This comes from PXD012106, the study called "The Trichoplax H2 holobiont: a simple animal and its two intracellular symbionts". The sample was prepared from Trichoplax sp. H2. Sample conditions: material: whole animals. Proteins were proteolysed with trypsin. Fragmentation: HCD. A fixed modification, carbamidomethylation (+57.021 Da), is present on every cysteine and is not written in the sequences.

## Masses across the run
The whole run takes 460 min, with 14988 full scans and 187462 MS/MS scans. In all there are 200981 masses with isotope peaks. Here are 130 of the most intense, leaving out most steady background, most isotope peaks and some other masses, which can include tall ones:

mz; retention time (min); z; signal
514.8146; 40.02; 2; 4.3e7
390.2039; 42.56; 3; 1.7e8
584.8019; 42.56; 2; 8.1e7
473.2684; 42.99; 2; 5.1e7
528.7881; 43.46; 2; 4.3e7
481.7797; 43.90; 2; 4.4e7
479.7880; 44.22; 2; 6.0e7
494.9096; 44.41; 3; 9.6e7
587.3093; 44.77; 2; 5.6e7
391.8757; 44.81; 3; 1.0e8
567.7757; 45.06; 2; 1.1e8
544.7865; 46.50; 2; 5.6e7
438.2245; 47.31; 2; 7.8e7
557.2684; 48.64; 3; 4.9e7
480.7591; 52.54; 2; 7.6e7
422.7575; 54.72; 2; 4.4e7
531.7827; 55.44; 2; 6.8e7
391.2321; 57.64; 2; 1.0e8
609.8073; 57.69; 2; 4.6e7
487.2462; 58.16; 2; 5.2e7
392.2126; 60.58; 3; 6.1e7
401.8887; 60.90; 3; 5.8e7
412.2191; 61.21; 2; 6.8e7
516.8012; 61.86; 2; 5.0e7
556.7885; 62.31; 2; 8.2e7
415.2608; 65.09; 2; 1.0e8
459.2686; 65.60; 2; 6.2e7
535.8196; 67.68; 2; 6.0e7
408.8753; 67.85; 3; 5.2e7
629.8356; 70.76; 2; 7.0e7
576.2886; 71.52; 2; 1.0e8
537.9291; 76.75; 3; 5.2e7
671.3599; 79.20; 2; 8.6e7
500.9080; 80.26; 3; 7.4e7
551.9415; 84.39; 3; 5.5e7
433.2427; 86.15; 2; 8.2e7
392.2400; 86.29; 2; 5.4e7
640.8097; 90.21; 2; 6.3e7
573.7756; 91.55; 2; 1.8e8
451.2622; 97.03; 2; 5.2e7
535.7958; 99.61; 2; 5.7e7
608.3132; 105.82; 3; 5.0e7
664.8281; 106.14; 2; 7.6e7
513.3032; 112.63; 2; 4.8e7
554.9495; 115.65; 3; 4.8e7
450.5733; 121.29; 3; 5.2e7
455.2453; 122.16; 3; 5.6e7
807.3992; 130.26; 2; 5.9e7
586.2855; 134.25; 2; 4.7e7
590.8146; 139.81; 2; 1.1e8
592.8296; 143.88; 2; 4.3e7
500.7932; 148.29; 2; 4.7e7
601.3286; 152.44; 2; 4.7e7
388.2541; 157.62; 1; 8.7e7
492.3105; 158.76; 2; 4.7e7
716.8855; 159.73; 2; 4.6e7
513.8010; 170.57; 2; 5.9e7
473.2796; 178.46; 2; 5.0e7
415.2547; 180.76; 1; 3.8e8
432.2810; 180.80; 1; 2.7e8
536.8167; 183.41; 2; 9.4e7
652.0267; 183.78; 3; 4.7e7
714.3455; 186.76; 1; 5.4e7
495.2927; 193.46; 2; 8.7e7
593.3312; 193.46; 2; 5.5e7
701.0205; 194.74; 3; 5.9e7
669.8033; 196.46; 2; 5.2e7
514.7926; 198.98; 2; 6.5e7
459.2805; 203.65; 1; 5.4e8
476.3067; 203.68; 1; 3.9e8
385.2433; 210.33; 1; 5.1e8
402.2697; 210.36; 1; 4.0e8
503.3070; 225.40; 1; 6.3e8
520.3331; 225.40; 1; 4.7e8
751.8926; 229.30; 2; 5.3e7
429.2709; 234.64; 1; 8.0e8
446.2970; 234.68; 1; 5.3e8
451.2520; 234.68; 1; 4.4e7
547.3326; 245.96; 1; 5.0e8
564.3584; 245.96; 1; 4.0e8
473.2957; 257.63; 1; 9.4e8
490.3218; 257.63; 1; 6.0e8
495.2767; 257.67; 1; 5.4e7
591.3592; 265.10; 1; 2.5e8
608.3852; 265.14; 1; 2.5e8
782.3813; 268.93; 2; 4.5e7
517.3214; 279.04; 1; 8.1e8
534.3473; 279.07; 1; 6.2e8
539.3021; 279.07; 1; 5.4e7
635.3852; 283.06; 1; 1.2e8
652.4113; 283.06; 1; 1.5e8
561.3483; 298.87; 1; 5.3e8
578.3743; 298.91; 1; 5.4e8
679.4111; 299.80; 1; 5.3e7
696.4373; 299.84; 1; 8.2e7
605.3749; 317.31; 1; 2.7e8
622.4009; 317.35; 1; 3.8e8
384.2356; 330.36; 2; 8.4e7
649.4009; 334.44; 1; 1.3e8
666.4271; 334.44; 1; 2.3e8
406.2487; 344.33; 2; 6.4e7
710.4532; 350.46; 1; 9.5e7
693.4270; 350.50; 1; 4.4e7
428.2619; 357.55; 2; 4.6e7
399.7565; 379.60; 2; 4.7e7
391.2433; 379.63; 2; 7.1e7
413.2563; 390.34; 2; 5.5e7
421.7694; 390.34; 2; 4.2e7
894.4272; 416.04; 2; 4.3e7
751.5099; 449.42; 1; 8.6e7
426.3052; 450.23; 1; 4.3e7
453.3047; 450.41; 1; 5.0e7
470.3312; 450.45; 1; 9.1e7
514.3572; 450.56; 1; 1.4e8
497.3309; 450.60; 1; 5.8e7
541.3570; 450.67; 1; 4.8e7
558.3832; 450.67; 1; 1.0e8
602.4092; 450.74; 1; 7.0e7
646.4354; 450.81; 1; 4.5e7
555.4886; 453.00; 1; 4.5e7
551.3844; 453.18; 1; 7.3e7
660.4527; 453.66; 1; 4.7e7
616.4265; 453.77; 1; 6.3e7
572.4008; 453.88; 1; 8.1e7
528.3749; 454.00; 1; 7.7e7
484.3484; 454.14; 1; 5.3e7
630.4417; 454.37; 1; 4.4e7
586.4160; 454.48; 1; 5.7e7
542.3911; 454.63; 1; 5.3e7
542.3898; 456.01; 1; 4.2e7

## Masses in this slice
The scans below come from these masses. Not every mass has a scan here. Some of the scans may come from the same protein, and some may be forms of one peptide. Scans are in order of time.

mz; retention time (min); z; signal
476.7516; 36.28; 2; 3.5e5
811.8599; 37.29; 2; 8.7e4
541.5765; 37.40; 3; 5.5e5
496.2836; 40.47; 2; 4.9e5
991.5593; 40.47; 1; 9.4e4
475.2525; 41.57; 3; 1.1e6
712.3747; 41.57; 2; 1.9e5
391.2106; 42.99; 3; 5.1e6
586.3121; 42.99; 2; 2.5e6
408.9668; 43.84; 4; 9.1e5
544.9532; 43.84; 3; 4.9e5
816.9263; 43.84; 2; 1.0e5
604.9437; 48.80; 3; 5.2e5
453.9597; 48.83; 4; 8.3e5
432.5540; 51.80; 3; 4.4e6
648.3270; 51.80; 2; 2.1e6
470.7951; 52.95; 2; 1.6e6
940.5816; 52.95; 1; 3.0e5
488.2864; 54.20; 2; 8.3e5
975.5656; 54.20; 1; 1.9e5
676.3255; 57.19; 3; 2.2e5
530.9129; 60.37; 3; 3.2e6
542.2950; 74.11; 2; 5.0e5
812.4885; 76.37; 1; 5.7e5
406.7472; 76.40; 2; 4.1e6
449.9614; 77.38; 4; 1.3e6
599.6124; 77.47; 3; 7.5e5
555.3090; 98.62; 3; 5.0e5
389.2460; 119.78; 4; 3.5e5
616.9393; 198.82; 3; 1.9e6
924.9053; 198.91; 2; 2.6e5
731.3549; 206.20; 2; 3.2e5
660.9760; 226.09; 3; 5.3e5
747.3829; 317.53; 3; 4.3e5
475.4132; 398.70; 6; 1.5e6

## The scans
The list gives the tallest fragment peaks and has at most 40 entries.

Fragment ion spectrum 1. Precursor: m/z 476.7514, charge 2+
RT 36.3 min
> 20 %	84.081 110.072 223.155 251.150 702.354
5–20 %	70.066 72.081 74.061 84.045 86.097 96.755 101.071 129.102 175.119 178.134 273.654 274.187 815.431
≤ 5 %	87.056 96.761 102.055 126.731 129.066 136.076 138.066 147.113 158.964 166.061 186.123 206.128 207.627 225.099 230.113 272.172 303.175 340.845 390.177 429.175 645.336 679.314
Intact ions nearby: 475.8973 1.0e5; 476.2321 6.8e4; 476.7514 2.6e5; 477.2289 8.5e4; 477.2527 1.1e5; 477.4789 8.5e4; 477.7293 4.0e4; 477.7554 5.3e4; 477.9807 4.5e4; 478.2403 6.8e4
Match: HIGNQEVR
How sure: confident, 99%
Source protein: Uncharacterized protein (TRIADDRAFT_63996, B3RYX3, Trichoplax adhaerens)
Fragment ions:
immonium V 72.081
immonium E-H2O 84.045
immonium L/I 86.097
immonium N 87.056
immonium Q 101.071
immonium E 102.055
immonium H 110.072
y1 175.119
a2 223.155
b2 251.150
y2 274.187
int. GNQE 429.175
y5 645.336
b6 679.314
y6 702.354
y7 815.431

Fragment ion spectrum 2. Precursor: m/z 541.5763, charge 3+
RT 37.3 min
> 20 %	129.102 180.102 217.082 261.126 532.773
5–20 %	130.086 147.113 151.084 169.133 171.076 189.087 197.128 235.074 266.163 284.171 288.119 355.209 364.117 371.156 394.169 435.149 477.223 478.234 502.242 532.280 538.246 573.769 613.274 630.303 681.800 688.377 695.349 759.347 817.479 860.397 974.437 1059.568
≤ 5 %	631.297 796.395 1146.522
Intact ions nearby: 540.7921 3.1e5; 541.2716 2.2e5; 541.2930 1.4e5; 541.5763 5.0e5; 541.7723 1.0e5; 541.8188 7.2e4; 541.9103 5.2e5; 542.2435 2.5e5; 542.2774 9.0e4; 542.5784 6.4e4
Match: IM(+15.99)SEATNTEQM(+15.99)AHK
How sure: confident, 99%
Source protein: Uncharacterized protein (TRIADDRAFT_63996, B3RYX3, Trichoplax adhaerens)
Fragment ions:
y1-H2O 129.102
y1-NH3 130.086
y1 147.113
b2-CH4SO 197.128
b2 261.126
y2-H2O 266.163
y2 284.171
int. SEA 288.119
y3 355.209
int. M(+15.99)SE 364.117
y4 502.242
y9^2 538.246
y10^2 573.769
y5-NH3 613.274
y5 630.303
y12^2 681.800
y6-CH4SO 695.349
y6 759.347
y7-CH4SO 796.395
y7 860.397
y8 974.437
y10 1146.522

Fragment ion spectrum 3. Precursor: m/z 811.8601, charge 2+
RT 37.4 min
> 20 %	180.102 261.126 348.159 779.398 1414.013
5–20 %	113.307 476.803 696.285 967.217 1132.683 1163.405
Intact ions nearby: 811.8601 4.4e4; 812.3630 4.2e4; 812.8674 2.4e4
Match: IM(+15.99)SEATNTEQM(+15.99)AHK
How sure: possible, 60%
Source protein: Uncharacterized protein (TRIADDRAFT_63996, B3RYX3, Trichoplax adhaerens), if the peptide is right
Fragment ions:
b2 261.126
b3 348.159

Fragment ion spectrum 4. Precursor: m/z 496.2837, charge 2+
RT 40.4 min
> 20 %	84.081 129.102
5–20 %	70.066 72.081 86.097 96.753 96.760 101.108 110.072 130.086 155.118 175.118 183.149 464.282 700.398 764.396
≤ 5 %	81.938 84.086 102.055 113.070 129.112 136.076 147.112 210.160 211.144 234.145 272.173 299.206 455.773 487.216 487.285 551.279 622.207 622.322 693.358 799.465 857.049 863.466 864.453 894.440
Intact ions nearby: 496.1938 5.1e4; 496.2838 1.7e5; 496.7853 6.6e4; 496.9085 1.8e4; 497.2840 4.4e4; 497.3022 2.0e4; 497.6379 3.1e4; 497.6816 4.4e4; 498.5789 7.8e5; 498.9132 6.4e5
Match: KVAAAGM(+15.99)LSK
How sure: confident, 99%
Source protein: Uncharacterized protein (TRIADDRAFT_63996, B3RYX3, Trichoplax adhaerens)
Fragment ions:
immonium V 72.081
immonium K-NH3 84.081
immonium L/I 86.097
a1 101.108
y1-H2O 129.102
y1-NH3 130.086
y1 147.112
b2-H2O 210.160
b2-NH3 211.144
y2 234.145
b3 299.206
precursor-CH4SO^2 464.282
y5-CH4SO 487.285
y5 551.279
y6 622.322
y7 693.358
y8-CH4SO 700.398
y8 764.396
y9-CH4SO 799.465
y9 863.466

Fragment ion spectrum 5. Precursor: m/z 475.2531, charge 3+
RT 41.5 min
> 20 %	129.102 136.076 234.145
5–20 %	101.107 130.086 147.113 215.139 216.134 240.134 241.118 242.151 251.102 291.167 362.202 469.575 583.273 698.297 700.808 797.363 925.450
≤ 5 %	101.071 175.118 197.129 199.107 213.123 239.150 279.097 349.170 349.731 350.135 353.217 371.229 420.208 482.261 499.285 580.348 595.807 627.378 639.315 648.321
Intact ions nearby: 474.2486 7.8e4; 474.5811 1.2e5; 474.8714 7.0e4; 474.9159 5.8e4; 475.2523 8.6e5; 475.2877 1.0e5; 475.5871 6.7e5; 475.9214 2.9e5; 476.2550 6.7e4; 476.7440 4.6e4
Match: KEIQKVDYADSK
How sure: confident, 99%
Source protein: Uncharacterized protein (TRIADDRAFT_63996, B3RYX3, Trichoplax adhaerens)
Fragment ions:
immonium Q 101.071
a1 101.107
y1-H2O 129.102
y1-NH3 130.086
immonium Y 136.076
y1 147.113
y2-H2O 216.134
y2 234.145
b2-H2O 240.134
b2-NH3 241.118
int. IQ 242.151
int. DY-CO 251.102
int. DY 279.097
y3 349.170
int. DYA 350.135
b3-H2O 353.217
b3 371.229
y4 420.208
precursor-NH3^3 469.575
b4-NH3 482.261
b4 499.285
y5 583.273
b10^2 595.807
b5 627.378
b11^2 639.315
y11^2 648.321
y6 698.297
y7 797.363
y8 925.450

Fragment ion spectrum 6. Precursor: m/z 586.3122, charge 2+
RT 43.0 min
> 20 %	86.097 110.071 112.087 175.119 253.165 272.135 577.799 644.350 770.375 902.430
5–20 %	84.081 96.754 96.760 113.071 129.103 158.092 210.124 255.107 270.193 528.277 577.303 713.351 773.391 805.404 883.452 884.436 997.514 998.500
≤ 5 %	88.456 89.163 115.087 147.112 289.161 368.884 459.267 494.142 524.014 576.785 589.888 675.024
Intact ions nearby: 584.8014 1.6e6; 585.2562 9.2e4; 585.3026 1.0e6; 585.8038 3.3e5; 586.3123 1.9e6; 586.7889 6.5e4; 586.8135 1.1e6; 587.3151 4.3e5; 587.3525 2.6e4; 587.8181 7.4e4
Match: IREEANGLNR
How sure: confident, 99%
Source protein: Uncharacterized protein (TRIADDRAFT_63996, B3RYX3, Trichoplax adhaerens)
Fragment ions:
immonium L/I 86.097
immonium R-NH3 112.087
y1-NH3 158.092
y1 175.119
b2-NH3 253.165
b2 270.193
y2-NH3 272.135
y2 289.161
y4 459.267
b4 528.277
precursor-H2O^2 577.303
precursor-NH3^2 577.799
y6 644.350
b6 713.351
b7 770.375
y7 773.391
b8 883.452
y8-H2O 884.436
y8 902.430
b9 997.514

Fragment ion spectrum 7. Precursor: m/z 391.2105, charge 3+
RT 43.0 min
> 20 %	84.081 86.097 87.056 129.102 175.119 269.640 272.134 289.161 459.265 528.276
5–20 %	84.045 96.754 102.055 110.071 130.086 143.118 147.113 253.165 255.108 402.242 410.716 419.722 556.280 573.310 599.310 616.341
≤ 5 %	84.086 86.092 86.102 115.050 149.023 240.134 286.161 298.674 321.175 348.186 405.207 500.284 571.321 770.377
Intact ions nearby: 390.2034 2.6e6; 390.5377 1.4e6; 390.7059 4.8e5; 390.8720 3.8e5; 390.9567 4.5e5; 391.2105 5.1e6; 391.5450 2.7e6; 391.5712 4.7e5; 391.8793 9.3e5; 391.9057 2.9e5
The same neutral mass as scan 6, at another charge and at about the same time. Recurring here: scan 6's b4, b7, y1, y2 and y4.
Match: IREEANGLNR
How sure: confident, 99%
Source protein: Uncharacterized protein (TRIADDRAFT_63996, B3RYX3, Trichoplax adhaerens)
Fragment ions:
immonium E-H2O 84.045
immonium L/I 86.097
immonium N 87.056
immonium E 102.055
y1 175.119
b2-NH3 253.165
y2-NH3 272.134
y2 289.161
y3 402.242
y4 459.265
a4 500.284
b4 528.276
y5-NH3 556.280
a5 571.321
y5 573.310
b5 599.310
b7 770.377

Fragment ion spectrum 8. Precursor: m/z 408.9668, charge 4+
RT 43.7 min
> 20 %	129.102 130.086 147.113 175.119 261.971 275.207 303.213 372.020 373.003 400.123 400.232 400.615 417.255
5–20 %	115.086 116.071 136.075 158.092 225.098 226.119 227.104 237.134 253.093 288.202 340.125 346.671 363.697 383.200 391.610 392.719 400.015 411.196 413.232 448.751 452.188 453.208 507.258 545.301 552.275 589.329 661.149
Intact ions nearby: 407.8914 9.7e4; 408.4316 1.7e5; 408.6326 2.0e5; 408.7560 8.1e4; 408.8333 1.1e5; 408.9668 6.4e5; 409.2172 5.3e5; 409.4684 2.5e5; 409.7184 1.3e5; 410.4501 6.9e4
Match: LSHDVNAAVHQADKK
How sure: confident, 99%
Source protein: Uncharacterized protein (TRIADDRAFT_63996, B3RYX3, Trichoplax adhaerens)
Fragment ions:
y1-H2O 129.102
y1-NH3 130.086
y1 147.113
y2 275.207
int. SHD 340.125
y6^2 363.697
y7^2 413.232
y8^2 448.751
int. HQAD 452.188
b4 453.208
y14^3 507.258
b5 552.275
y5 589.329

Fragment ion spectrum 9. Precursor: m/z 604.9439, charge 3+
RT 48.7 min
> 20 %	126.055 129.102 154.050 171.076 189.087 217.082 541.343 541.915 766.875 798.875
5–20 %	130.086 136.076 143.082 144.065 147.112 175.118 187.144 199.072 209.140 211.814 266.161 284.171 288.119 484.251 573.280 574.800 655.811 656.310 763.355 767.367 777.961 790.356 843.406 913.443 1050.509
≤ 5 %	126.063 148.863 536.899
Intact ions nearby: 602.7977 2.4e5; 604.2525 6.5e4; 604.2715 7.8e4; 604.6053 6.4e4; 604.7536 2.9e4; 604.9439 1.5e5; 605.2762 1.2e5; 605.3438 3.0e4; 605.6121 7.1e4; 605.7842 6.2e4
Match: SEANTM(+15.99)IHSINDEAHK
How sure: confident, 99%
Source protein: Uncharacterized protein (TRIADDRAFT_63996, B3RYX3, Trichoplax adhaerens)
Fragment ions:
y1-H2O 129.102
y1-NH3 130.086
y1 147.112
a2 189.087
b2-H2O 199.072
b2 217.082
y2-H2O 266.161
y2 284.171
b3 288.119
y4 484.251
y11^2 655.811
y11^2 M+1 656.310
y13^2 763.355
y14-CH4SO^2 766.875
y14-NH3^2 790.356
y14^2 798.875
y8 913.443

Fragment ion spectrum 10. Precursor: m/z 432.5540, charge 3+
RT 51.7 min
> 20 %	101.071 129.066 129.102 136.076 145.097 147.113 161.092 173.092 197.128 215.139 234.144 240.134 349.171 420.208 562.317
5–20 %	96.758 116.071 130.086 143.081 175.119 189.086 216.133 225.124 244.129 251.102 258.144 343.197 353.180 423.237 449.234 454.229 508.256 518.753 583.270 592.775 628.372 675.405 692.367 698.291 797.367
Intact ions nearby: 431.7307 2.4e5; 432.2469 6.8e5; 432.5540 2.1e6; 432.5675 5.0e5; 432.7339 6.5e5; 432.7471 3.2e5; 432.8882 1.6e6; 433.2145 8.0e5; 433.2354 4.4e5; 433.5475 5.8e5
Relative to scan 5, the neutral mass is about 128.10 Da lighter. The peaks in common include scan 5's y1, y2, y3, y4, y5, y6 and y7.
Match: EIQKVDYADSK
How sure: confident, 99%
Source protein: Uncharacterized protein (TRIADDRAFT_63996, B3RYX3, Trichoplax adhaerens)
Fragment ions:
immonium Q 101.071
y1-H2O 129.102
y1-NH3 130.086
immonium Y 136.076
y1 147.113
a2 215.139
y2-H2O 216.133
b2-H2O 225.124
y2 234.144
a3 343.197
y3 349.171
b3-H2O 353.180
y4 420.208
y8-H2O^2 454.229
y9-NH3^2 518.753
y5 583.270
y6 698.291
y7 797.367

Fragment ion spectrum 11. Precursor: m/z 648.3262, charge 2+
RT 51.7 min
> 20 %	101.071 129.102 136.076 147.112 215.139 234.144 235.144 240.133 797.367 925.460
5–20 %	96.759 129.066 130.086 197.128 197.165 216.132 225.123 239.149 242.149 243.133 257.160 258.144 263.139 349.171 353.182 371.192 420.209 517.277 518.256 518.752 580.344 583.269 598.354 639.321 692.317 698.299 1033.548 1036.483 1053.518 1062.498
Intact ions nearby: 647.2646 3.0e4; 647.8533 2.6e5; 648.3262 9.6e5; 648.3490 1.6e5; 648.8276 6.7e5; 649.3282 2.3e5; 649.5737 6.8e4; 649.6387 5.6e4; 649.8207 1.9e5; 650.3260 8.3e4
Same neutral mass as scan 10, at another charge and at about the same time. Recurring here: that scan's y1, y2, y3, y4, y5, y6 and y7.
Match: EIQKVDYADSK
How sure: confident, 99%
Source protein: Uncharacterized protein (TRIADDRAFT_63996, B3RYX3, Trichoplax adhaerens)
Fragment ions:
immonium Q 101.071
y1-H2O 129.102
y1-NH3 130.086
immonium Y 136.076
y1 147.112
a2 215.139
y2-H2O 216.132
b2-H2O 225.123
y2 234.144
int. IQ 242.149
b2 243.133
int. QK 257.160
y3 349.171
b3-H2O 353.182
b3 371.192
y4 420.209
y9-H2O^2 518.256
y9-NH3^2 518.752
b5-H2O 580.344
y5 583.269
b5 598.354
precursor-H2O^2 639.321
y6 698.299
y7 797.367
y8 925.460
y9-NH3 1036.483
y9 1053.518
b9 1062.498

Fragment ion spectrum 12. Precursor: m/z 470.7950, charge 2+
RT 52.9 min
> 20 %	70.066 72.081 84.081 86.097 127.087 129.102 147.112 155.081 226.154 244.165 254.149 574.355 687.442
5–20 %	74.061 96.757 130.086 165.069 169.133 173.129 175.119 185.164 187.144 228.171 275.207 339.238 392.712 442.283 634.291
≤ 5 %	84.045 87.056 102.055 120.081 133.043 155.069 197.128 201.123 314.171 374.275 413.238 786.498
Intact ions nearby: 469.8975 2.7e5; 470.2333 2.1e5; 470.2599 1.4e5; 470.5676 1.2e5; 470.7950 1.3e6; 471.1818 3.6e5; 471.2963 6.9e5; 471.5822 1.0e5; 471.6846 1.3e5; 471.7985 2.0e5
Match: GPVIAEVKK
How sure: confident, 99%
Source protein: Uncharacterized protein (TRIADDRAFT_63996, B3RYX3, Trichoplax adhaerens)
Fragment ions:
immonium P 70.066
immonium V 72.081
immonium E-H2O 84.045
immonium K-NH3 84.081
immonium L/I 86.097
immonium E 102.055
a2 127.087
y1-H2O 129.102
y1-NH3 130.086
y1 147.112
b2 155.081
int. PV-CO 169.133
int. PV 197.128
a3 226.154
int. VK 228.171
b3 254.149
y2 275.207
int. IAE 314.171
y3 374.275
int. VIAE 413.238
y8^2 442.283
y5 574.355
y6 687.442

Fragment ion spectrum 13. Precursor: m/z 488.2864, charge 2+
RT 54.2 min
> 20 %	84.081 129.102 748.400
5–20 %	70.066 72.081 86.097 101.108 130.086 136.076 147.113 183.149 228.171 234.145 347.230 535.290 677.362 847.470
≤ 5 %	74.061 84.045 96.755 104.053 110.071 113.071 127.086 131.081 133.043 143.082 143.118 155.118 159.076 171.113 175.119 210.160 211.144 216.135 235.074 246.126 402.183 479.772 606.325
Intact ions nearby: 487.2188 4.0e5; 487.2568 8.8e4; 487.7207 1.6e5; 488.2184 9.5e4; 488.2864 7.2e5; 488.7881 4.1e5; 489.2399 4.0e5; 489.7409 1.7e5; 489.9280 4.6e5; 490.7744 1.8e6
Against scan 4, the neutral mass is about 15.99 Da lighter. Recurring here: that scan's y1 and y2. Shifted by that mass: scan 4's y5 to 535.290, y6 to 606.325, y7 to 677.362, y8 to 748.400, y9 to 847.470.
Match: KVAAAGMLSK
How sure: confident, 99%
Source protein: Uncharacterized protein (TRIADDRAFT_63996, B3RYX3, Trichoplax adhaerens)
Fragment ions:
immonium V 72.081
immonium K-NH3 84.081
immonium L/I 86.097
a1 101.108
immonium M 104.053
y1-H2O 129.102
y1-NH3 130.086
y1 147.113
b2-H2O 210.160
b2-NH3 211.144
y2-H2O 216.135
b2 228.171
y2 234.145
y3 347.230
precursor-NH3^2 479.772
y5 535.290
y6 606.325
y7 677.362
y8 748.400
y9 847.470

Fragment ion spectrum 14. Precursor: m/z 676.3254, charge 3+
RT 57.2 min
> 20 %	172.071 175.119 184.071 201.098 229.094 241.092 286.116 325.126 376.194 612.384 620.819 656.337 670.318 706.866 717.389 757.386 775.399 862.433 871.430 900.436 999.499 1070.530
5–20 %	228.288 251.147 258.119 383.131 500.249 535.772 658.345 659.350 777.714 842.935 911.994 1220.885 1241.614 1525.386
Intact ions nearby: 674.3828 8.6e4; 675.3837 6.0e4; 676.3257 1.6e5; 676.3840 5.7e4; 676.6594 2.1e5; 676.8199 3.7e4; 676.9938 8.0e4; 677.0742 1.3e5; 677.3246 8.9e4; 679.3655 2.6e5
Match: GGGGGGGNTTAGIAHSNTAISNR
How sure: confident, 99%
Source protein: Uncharacterized protein (TRIADDRAFT_60791, B3S8Y8, Trichoplax adhaerens)
Fragment ions:
b3 172.071
y1 175.119
a4 201.098
b4 229.094
a5 258.119
b5 286.116
b6-H2O 325.126
y3 376.194
y9^2 500.249
y10^2 535.772
y12^2 620.819
y13^2 656.337
precursor-H2O^3 670.318
y14^2 706.866
y15^2 757.386
y7 775.399
y17^2 842.935
y8 862.433
y18^2 871.430
y9 999.499
y10 1070.530

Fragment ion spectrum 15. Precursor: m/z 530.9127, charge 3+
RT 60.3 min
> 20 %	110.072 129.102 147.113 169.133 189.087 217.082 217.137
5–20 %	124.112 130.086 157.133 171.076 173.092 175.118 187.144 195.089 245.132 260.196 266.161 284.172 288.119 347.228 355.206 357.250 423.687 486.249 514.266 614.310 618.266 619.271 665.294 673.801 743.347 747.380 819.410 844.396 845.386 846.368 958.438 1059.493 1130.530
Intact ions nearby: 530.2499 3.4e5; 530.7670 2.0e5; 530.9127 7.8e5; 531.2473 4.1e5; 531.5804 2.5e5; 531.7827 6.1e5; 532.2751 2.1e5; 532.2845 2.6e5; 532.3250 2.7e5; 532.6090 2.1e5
Against scan 2, the neutral mass is about 31.99 Da lighter. The peaks in common include that scan's y1, y2 and y3.
Match: IMSEATNTEQMAHK
How sure: confident, 99%
Source protein: Uncharacterized protein (TRIADDRAFT_63996, B3RYX3, Trichoplax adhaerens)
Fragment ions:
immonium H 110.072
y1-H2O 129.102
y1-NH3 130.086
y1 147.113
int. AT 173.092
int. SE-CO 189.087
int. SE 217.082
a2 217.137
b2 245.132
y2-H2O 266.161
y2 284.172
int. SEA 288.119
y3 355.206
y4 486.249
y5 614.310
y12-NH3^2 665.294
y12^2 673.801
y6 743.347
y7 844.396
y8 958.438
y9 1059.493
y10 1130.530

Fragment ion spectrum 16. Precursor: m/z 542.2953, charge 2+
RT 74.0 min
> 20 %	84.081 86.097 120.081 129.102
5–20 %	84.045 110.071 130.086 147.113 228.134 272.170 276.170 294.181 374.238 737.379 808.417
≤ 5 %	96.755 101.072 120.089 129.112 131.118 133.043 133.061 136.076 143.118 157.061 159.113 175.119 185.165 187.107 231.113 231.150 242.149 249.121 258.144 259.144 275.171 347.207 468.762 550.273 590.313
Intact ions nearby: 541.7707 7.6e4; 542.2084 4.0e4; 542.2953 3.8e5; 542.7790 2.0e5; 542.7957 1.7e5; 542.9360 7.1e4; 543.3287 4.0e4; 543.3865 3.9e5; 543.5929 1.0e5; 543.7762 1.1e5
Match: FKAFTDVQK
How sure: confident, 99%
Source protein: Uncharacterized protein (TRIADDRAFT_63996, B3RYX3, Trichoplax adhaerens)
Fragment ions:
immonium Q-NH3 84.045
immonium K-NH3 84.081
immonium Q 101.072
immonium F 120.081
y1-H2O 129.102
y1-NH3 130.086
y1 147.113
y2-NH3 258.144
b2-NH3 259.144
y2 275.171
b2 276.170
b3 347.207
y3 374.238
y8^2 468.762
y5 590.313
y6 737.379
y7 808.417

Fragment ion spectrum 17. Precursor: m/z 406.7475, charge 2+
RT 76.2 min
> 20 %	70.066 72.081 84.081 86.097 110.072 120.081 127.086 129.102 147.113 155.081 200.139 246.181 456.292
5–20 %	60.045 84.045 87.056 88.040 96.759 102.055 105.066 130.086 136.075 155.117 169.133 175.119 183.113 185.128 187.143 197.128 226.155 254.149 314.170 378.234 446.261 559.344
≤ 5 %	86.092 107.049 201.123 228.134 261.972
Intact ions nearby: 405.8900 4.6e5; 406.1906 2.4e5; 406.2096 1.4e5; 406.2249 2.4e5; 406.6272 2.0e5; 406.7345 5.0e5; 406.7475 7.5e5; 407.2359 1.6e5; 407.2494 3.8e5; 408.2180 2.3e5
Relative to scan 12, this peptide measures about 128.10 Da lighter. The peaks in common include that scan's b2, b3 and y1. Shifted by that mass, divided by the ion's charge: that scan's y3 to 246.181 (y2 here), y5 to 446.261 (y4 here), y6 to 559.344 (y5 here), y8^2 to 378.234 (y7^2 here).
Match: GPVIAEVK
How sure: confident, 99%
Source protein: Uncharacterized protein (TRIADDRAFT_63996, B3RYX3, Trichoplax adhaerens)
Fragment ions:
immonium P 70.066
immonium V 72.081
immonium E-H2O 84.045
immonium K-NH3 84.081
immonium L/I 86.097
immonium E 102.055
a2 127.086
y1-H2O 129.102
y1-NH3 130.086
y1 147.113
b2 155.081
int. PV-CO 169.133
int. IA 185.128
int. PV 197.128
a3 226.155
y2 246.181
b3 254.149
int. IAE 314.170
y7^2 378.234
y4 446.261
y5 559.344

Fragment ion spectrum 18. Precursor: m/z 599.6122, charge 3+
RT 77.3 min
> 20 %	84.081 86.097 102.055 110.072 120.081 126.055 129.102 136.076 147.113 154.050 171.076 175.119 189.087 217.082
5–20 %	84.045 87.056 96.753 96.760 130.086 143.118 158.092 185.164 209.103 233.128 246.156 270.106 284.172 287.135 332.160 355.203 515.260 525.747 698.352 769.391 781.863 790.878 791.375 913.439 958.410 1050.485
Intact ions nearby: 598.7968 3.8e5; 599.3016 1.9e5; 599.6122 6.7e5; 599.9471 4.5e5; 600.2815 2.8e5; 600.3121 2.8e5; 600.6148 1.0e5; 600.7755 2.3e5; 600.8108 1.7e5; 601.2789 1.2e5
Compared with scan 9, the neutral mass is about 16.00 Da lighter. Shared peaks include scan 9's b2, y1, y2 and y8. Moved by the same mass, divided by the ion's charge: scan 9's y14^2 to 790.878.
Match: SEANTMIHSINDEAHK
How sure: probable, 90%
Source protein: Uncharacterized protein (TRIADDRAFT_63996, B3RYX3, Trichoplax adhaerens)
Fragment ions:
immonium E-H2O 84.045
immonium K-NH3 84.081
immonium L/I 86.097
immonium N 87.056
immonium E 102.055
immonium H 110.072
y1-H2O 129.102
y1-NH3 130.086
y1 147.113
a2 189.087
int. AH 209.103
b2 217.082
b3-H2O 270.106
y2 284.172
int. ANT 287.135
y3 355.203
y9^2 525.747
y14-H2O^2 781.863
y14^2 790.878
y8 913.439
y9 1050.485

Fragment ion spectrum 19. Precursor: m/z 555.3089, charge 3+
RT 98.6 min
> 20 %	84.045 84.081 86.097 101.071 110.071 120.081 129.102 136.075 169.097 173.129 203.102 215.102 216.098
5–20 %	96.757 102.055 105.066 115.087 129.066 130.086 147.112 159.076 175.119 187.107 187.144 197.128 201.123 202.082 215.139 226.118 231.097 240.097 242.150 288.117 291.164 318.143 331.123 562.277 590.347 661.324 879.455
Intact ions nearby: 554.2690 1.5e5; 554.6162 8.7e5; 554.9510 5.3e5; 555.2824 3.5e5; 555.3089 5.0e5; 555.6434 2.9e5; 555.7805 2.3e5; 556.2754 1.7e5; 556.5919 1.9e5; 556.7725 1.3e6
Match: QQVSHIQGPVTVVSGK
How sure: possible, 60%
Source protein: Bms1-type G domain-containing protein (TRIADDRAFT_24314, B3RTH3, Trichoplax adhaerens), if the peptide is right
Fragment ions:
immonium Q-NH3 84.045
immonium K-NH3 84.081
immonium L/I 86.097
a1 101.071
immonium H 110.071
y1-H2O 129.102
y1-NH3 130.086
y1 147.112
y2-NH3 187.107
b2-NH3 240.097
y3 291.164
b5-H2O 562.277
y6 590.347

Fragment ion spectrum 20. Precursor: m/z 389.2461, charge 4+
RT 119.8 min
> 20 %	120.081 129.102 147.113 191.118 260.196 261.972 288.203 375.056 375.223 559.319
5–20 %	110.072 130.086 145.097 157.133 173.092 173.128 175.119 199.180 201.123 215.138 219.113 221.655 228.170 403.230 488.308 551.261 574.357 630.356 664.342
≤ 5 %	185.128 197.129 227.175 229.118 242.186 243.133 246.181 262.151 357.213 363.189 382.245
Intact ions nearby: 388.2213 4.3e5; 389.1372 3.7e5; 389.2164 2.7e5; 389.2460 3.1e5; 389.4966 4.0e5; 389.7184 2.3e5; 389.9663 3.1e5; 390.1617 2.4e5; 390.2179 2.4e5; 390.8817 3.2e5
Match: KTALSIKGPVIAEVK
How sure: possible, 60%
Fragment ions:
y1-H2O 129.102
y1-NH3 130.086
y1 147.113
y2-H2O 228.170
y2 246.181
y3-H2O 357.213
y3 375.223

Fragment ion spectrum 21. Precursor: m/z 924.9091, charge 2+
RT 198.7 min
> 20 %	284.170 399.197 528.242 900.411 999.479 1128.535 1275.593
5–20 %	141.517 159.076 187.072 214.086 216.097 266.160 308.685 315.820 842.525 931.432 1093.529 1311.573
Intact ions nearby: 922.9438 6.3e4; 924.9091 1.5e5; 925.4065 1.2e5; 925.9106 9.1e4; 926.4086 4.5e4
Match: DADGNTFEVSWVEDHK
How sure: confident, 99%
Source protein: EGF-like domain-containing protein (TRIADDRAFT_64387, B3SC77, Trichoplax adhaerens)
Fragment ions:
a2 159.076
b2 187.072
int. NT 216.097
y2-H2O 266.160
y2 284.170
y3 399.197
y4 528.242
y7 900.411
y8 999.479
y9 1128.535
y10 1275.593

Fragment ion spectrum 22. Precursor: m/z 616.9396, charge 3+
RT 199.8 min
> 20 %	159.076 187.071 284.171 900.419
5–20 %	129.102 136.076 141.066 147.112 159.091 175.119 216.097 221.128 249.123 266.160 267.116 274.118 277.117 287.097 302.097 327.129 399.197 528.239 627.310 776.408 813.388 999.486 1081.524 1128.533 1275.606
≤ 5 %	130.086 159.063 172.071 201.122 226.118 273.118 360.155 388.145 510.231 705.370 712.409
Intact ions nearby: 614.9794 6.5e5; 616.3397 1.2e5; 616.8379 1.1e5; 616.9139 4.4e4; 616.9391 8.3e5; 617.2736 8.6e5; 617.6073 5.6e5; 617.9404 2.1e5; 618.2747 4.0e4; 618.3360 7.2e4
The same neutral mass as scan 21, at another charge. Recurring here: scan 21's b2, y2, y3, y4, y7, y8, y9 and y10.
Match: DADGNTFEVSWVEDHK
How sure: confident, 99%
Source protein: EGF-like domain-containing protein (TRIADDRAFT_64387, B3SC77, Trichoplax adhaerens)
Fragment ions:
y1-H2O 129.102
y1-NH3 130.086
y1 147.112
a2 159.076
immonium W 159.091
int. GN 172.071
b2 187.071
int. NT 216.097
int. TF-CO 221.128
int. TF 249.123
y2-H2O 266.160
int. GNT 273.118
int. SW 274.118
int. FE 277.117
y2 284.171
int. DGN 287.097
b3 302.097
int. DGNT 388.145
y3 399.197
y4-H2O 510.231
y4 528.239
y5 627.310
y6 813.388
y7 900.419
y8 999.486
y9 1128.533
y10 1275.606

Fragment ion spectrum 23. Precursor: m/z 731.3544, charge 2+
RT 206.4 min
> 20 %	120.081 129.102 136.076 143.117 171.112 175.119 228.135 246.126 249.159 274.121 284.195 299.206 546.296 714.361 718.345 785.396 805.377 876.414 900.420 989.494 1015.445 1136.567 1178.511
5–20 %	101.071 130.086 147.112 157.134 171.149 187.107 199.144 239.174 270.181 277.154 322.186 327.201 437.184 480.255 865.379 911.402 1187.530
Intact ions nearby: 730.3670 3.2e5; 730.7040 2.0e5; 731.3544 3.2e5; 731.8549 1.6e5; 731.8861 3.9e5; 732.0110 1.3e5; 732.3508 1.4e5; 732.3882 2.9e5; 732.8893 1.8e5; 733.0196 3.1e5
Match: VAIYDDASFAAYR
How sure: confident, 99%
Source protein: EGF-like domain-containing protein (TRIADDRAFT_64387, B3SC77, Trichoplax adhaerens)
Fragment ions:
immonium F 120.081
immonium Y 136.076
a2 143.117
b2 171.112
y1 175.119
int. IY-CO 249.159
int. IY 277.154
b3 284.195
y4 480.255
y6 714.361
y7 785.396
y8 900.420
y9 1015.445
y10 1178.511

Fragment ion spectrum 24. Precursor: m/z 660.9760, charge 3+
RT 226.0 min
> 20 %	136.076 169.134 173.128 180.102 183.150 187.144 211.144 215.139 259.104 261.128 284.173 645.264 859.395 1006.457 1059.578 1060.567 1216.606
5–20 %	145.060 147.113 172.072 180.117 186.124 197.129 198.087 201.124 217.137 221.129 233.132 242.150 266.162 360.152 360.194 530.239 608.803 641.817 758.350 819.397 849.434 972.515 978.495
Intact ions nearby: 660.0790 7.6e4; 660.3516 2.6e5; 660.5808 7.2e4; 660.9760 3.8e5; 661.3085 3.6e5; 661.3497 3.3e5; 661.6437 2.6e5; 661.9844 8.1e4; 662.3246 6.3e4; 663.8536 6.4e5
Match: SGNTFNGSPLFTIDMDHK
How sure: confident, 99%
Source protein: EGF-like domain-containing protein (TRIADDRAFT_64387, B3SC77, Trichoplax adhaerens)
Fragment ions:
b2 145.060
y1 147.113
b3 259.104
y2-H2O 266.162
y2 284.173
b4 360.152
y4 530.239
y10^2 608.803
y5 645.264
y6 758.350
y7 859.395
y8 1006.457
y10 1216.606

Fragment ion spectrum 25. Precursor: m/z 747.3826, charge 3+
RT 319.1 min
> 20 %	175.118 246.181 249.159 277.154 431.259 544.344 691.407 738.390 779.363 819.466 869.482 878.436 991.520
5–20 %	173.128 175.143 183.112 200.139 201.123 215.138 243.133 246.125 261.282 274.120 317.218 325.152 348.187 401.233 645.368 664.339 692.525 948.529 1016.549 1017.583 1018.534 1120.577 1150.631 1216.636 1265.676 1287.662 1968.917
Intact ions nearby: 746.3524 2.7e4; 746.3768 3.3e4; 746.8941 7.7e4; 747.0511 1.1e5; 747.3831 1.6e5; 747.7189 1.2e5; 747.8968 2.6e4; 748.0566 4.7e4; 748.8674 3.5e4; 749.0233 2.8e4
Match: EELLCLKKNHEEEVNSLR
How sure: unlikely, 30%
Fragment ions:
y1 175.118
y14^2 878.436
y16^2 991.520
precursor^2 1120.577
b10 1265.676

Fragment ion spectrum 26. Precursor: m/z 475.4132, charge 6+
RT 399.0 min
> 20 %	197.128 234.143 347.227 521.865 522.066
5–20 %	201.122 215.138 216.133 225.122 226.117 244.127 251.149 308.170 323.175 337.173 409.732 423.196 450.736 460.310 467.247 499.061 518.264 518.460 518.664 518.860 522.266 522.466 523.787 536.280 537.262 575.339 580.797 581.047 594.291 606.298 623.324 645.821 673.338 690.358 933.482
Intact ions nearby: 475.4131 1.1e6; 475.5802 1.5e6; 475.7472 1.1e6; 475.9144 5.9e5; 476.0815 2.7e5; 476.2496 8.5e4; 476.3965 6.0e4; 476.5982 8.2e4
Match: no peptide assigned

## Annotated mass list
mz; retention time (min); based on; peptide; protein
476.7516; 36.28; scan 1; HIGNQEVR; Uncharacterized protein (B3RYX3)
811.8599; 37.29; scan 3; IM(+15.99)SEATNTEQM(+15.99)AHK (uncertain); Uncharacterized protein (B3RYX3), if the peptide is right
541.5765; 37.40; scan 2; IM(+15.99)SEATNTEQM(+15.99)AHK; Uncharacterized protein (B3RYX3)
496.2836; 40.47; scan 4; KVAAAGM(+15.99)LSK; Uncharacterized protein (B3RYX3)
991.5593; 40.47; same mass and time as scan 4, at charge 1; KVAAAGM(+15.99)LSK; Uncharacterized protein (B3RYX3)
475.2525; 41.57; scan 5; KEIQKVDYADSK; Uncharacterized protein (B3RYX3)
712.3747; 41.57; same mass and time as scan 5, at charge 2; KEIQKVDYADSK; Uncharacterized protein (B3RYX3)
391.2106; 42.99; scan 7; IREEANGLNR; Uncharacterized protein (B3RYX3)
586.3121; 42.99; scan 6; IREEANGLNR; Uncharacterized protein (B3RYX3)
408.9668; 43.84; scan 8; LSHDVNAAVHQADKK; Uncharacterized protein (B3RYX3)
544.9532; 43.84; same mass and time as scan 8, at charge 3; LSHDVNAAVHQADKK; Uncharacterized protein (B3RYX3)
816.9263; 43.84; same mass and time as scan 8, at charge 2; LSHDVNAAVHQADKK; Uncharacterized protein (B3RYX3)
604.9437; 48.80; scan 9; SEANTM(+15.99)IHSINDEAHK; Uncharacterized protein (B3RYX3)
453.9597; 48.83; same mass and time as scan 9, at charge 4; SEANTM(+15.99)IHSINDEAHK; Uncharacterized protein (B3RYX3)
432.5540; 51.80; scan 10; EIQKVDYADSK; Uncharacterized protein (B3RYX3)
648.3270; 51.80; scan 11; EIQKVDYADSK; Uncharacterized protein (B3RYX3)
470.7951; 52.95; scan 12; GPVIAEVKK; Uncharacterized protein (B3RYX3)
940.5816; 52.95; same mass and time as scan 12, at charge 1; GPVIAEVKK; Uncharacterized protein (B3RYX3)
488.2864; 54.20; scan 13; KVAAAGMLSK; Uncharacterized protein (B3RYX3)
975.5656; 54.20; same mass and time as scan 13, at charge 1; KVAAAGMLSK; Uncharacterized protein (B3RYX3)
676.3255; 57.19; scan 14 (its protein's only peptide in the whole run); GGGGGGGNTTAGIAHSNTAISNR; Uncharacterized protein (B3S8Y8) (rests on one peptide)
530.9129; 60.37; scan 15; IMSEATNTEQMAHK; Uncharacterized protein (B3RYX3)
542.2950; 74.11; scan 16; FKAFTDVQK; Uncharacterized protein (B3RYX3)
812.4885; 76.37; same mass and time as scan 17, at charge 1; GPVIAEVK; Uncharacterized protein (B3RYX3)
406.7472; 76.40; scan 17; GPVIAEVK; Uncharacterized protein (B3RYX3)
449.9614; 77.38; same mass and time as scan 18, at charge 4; SEANTMIHSINDEAHK; Uncharacterized protein (B3RYX3)
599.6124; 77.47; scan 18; SEANTMIHSINDEAHK; Uncharacterized protein (B3RYX3)
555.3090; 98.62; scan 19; QQVSHIQGPVTVVSGK (uncertain); Bms1-type G domain-containing protein (B3RTH3), if the peptide is right
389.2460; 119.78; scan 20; KTALSIKGPVIAEVK (uncertain); -
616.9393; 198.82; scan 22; DADGNTFEVSWVEDHK; EGF-like domain-containing protein (B3SC77)
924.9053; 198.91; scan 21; DADGNTFEVSWVEDHK; EGF-like domain-containing protein (B3SC77)
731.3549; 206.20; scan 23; VAIYDDASFAAYR; EGF-like domain-containing protein (B3SC77)
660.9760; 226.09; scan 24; SGNTFNGSPLFTIDMDHK; EGF-like domain-containing protein (B3SC77)
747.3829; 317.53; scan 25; EELLCLKKNHEEEVNSLR (only a guess); -
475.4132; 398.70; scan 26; not assigned; -

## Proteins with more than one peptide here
- Scans 1, 2, 4, 5, 6, 7, 8, 9, 10, 11, 12, 13, 15, 16, 17 and 18: 11 peptides of Uncharacterized protein (TRIADDRAFT_63996, B3RYX3, Trichoplax adhaerens). These scans cover residues 33-42, 94-101, 103-117, 131-142, 153-168, 184-197, 204-212, 245-253 and 286-295 of its 346 residues. Scan 3 may belong here too.
- Scans 21, 22, 23 and 24: 3 peptides of EGF-like domain-containing protein (TRIADDRAFT_64387, B3SC77, Trichoplax adhaerens). These scans cover residues 90-105, 114-126 and 131-148 of its 930 residues.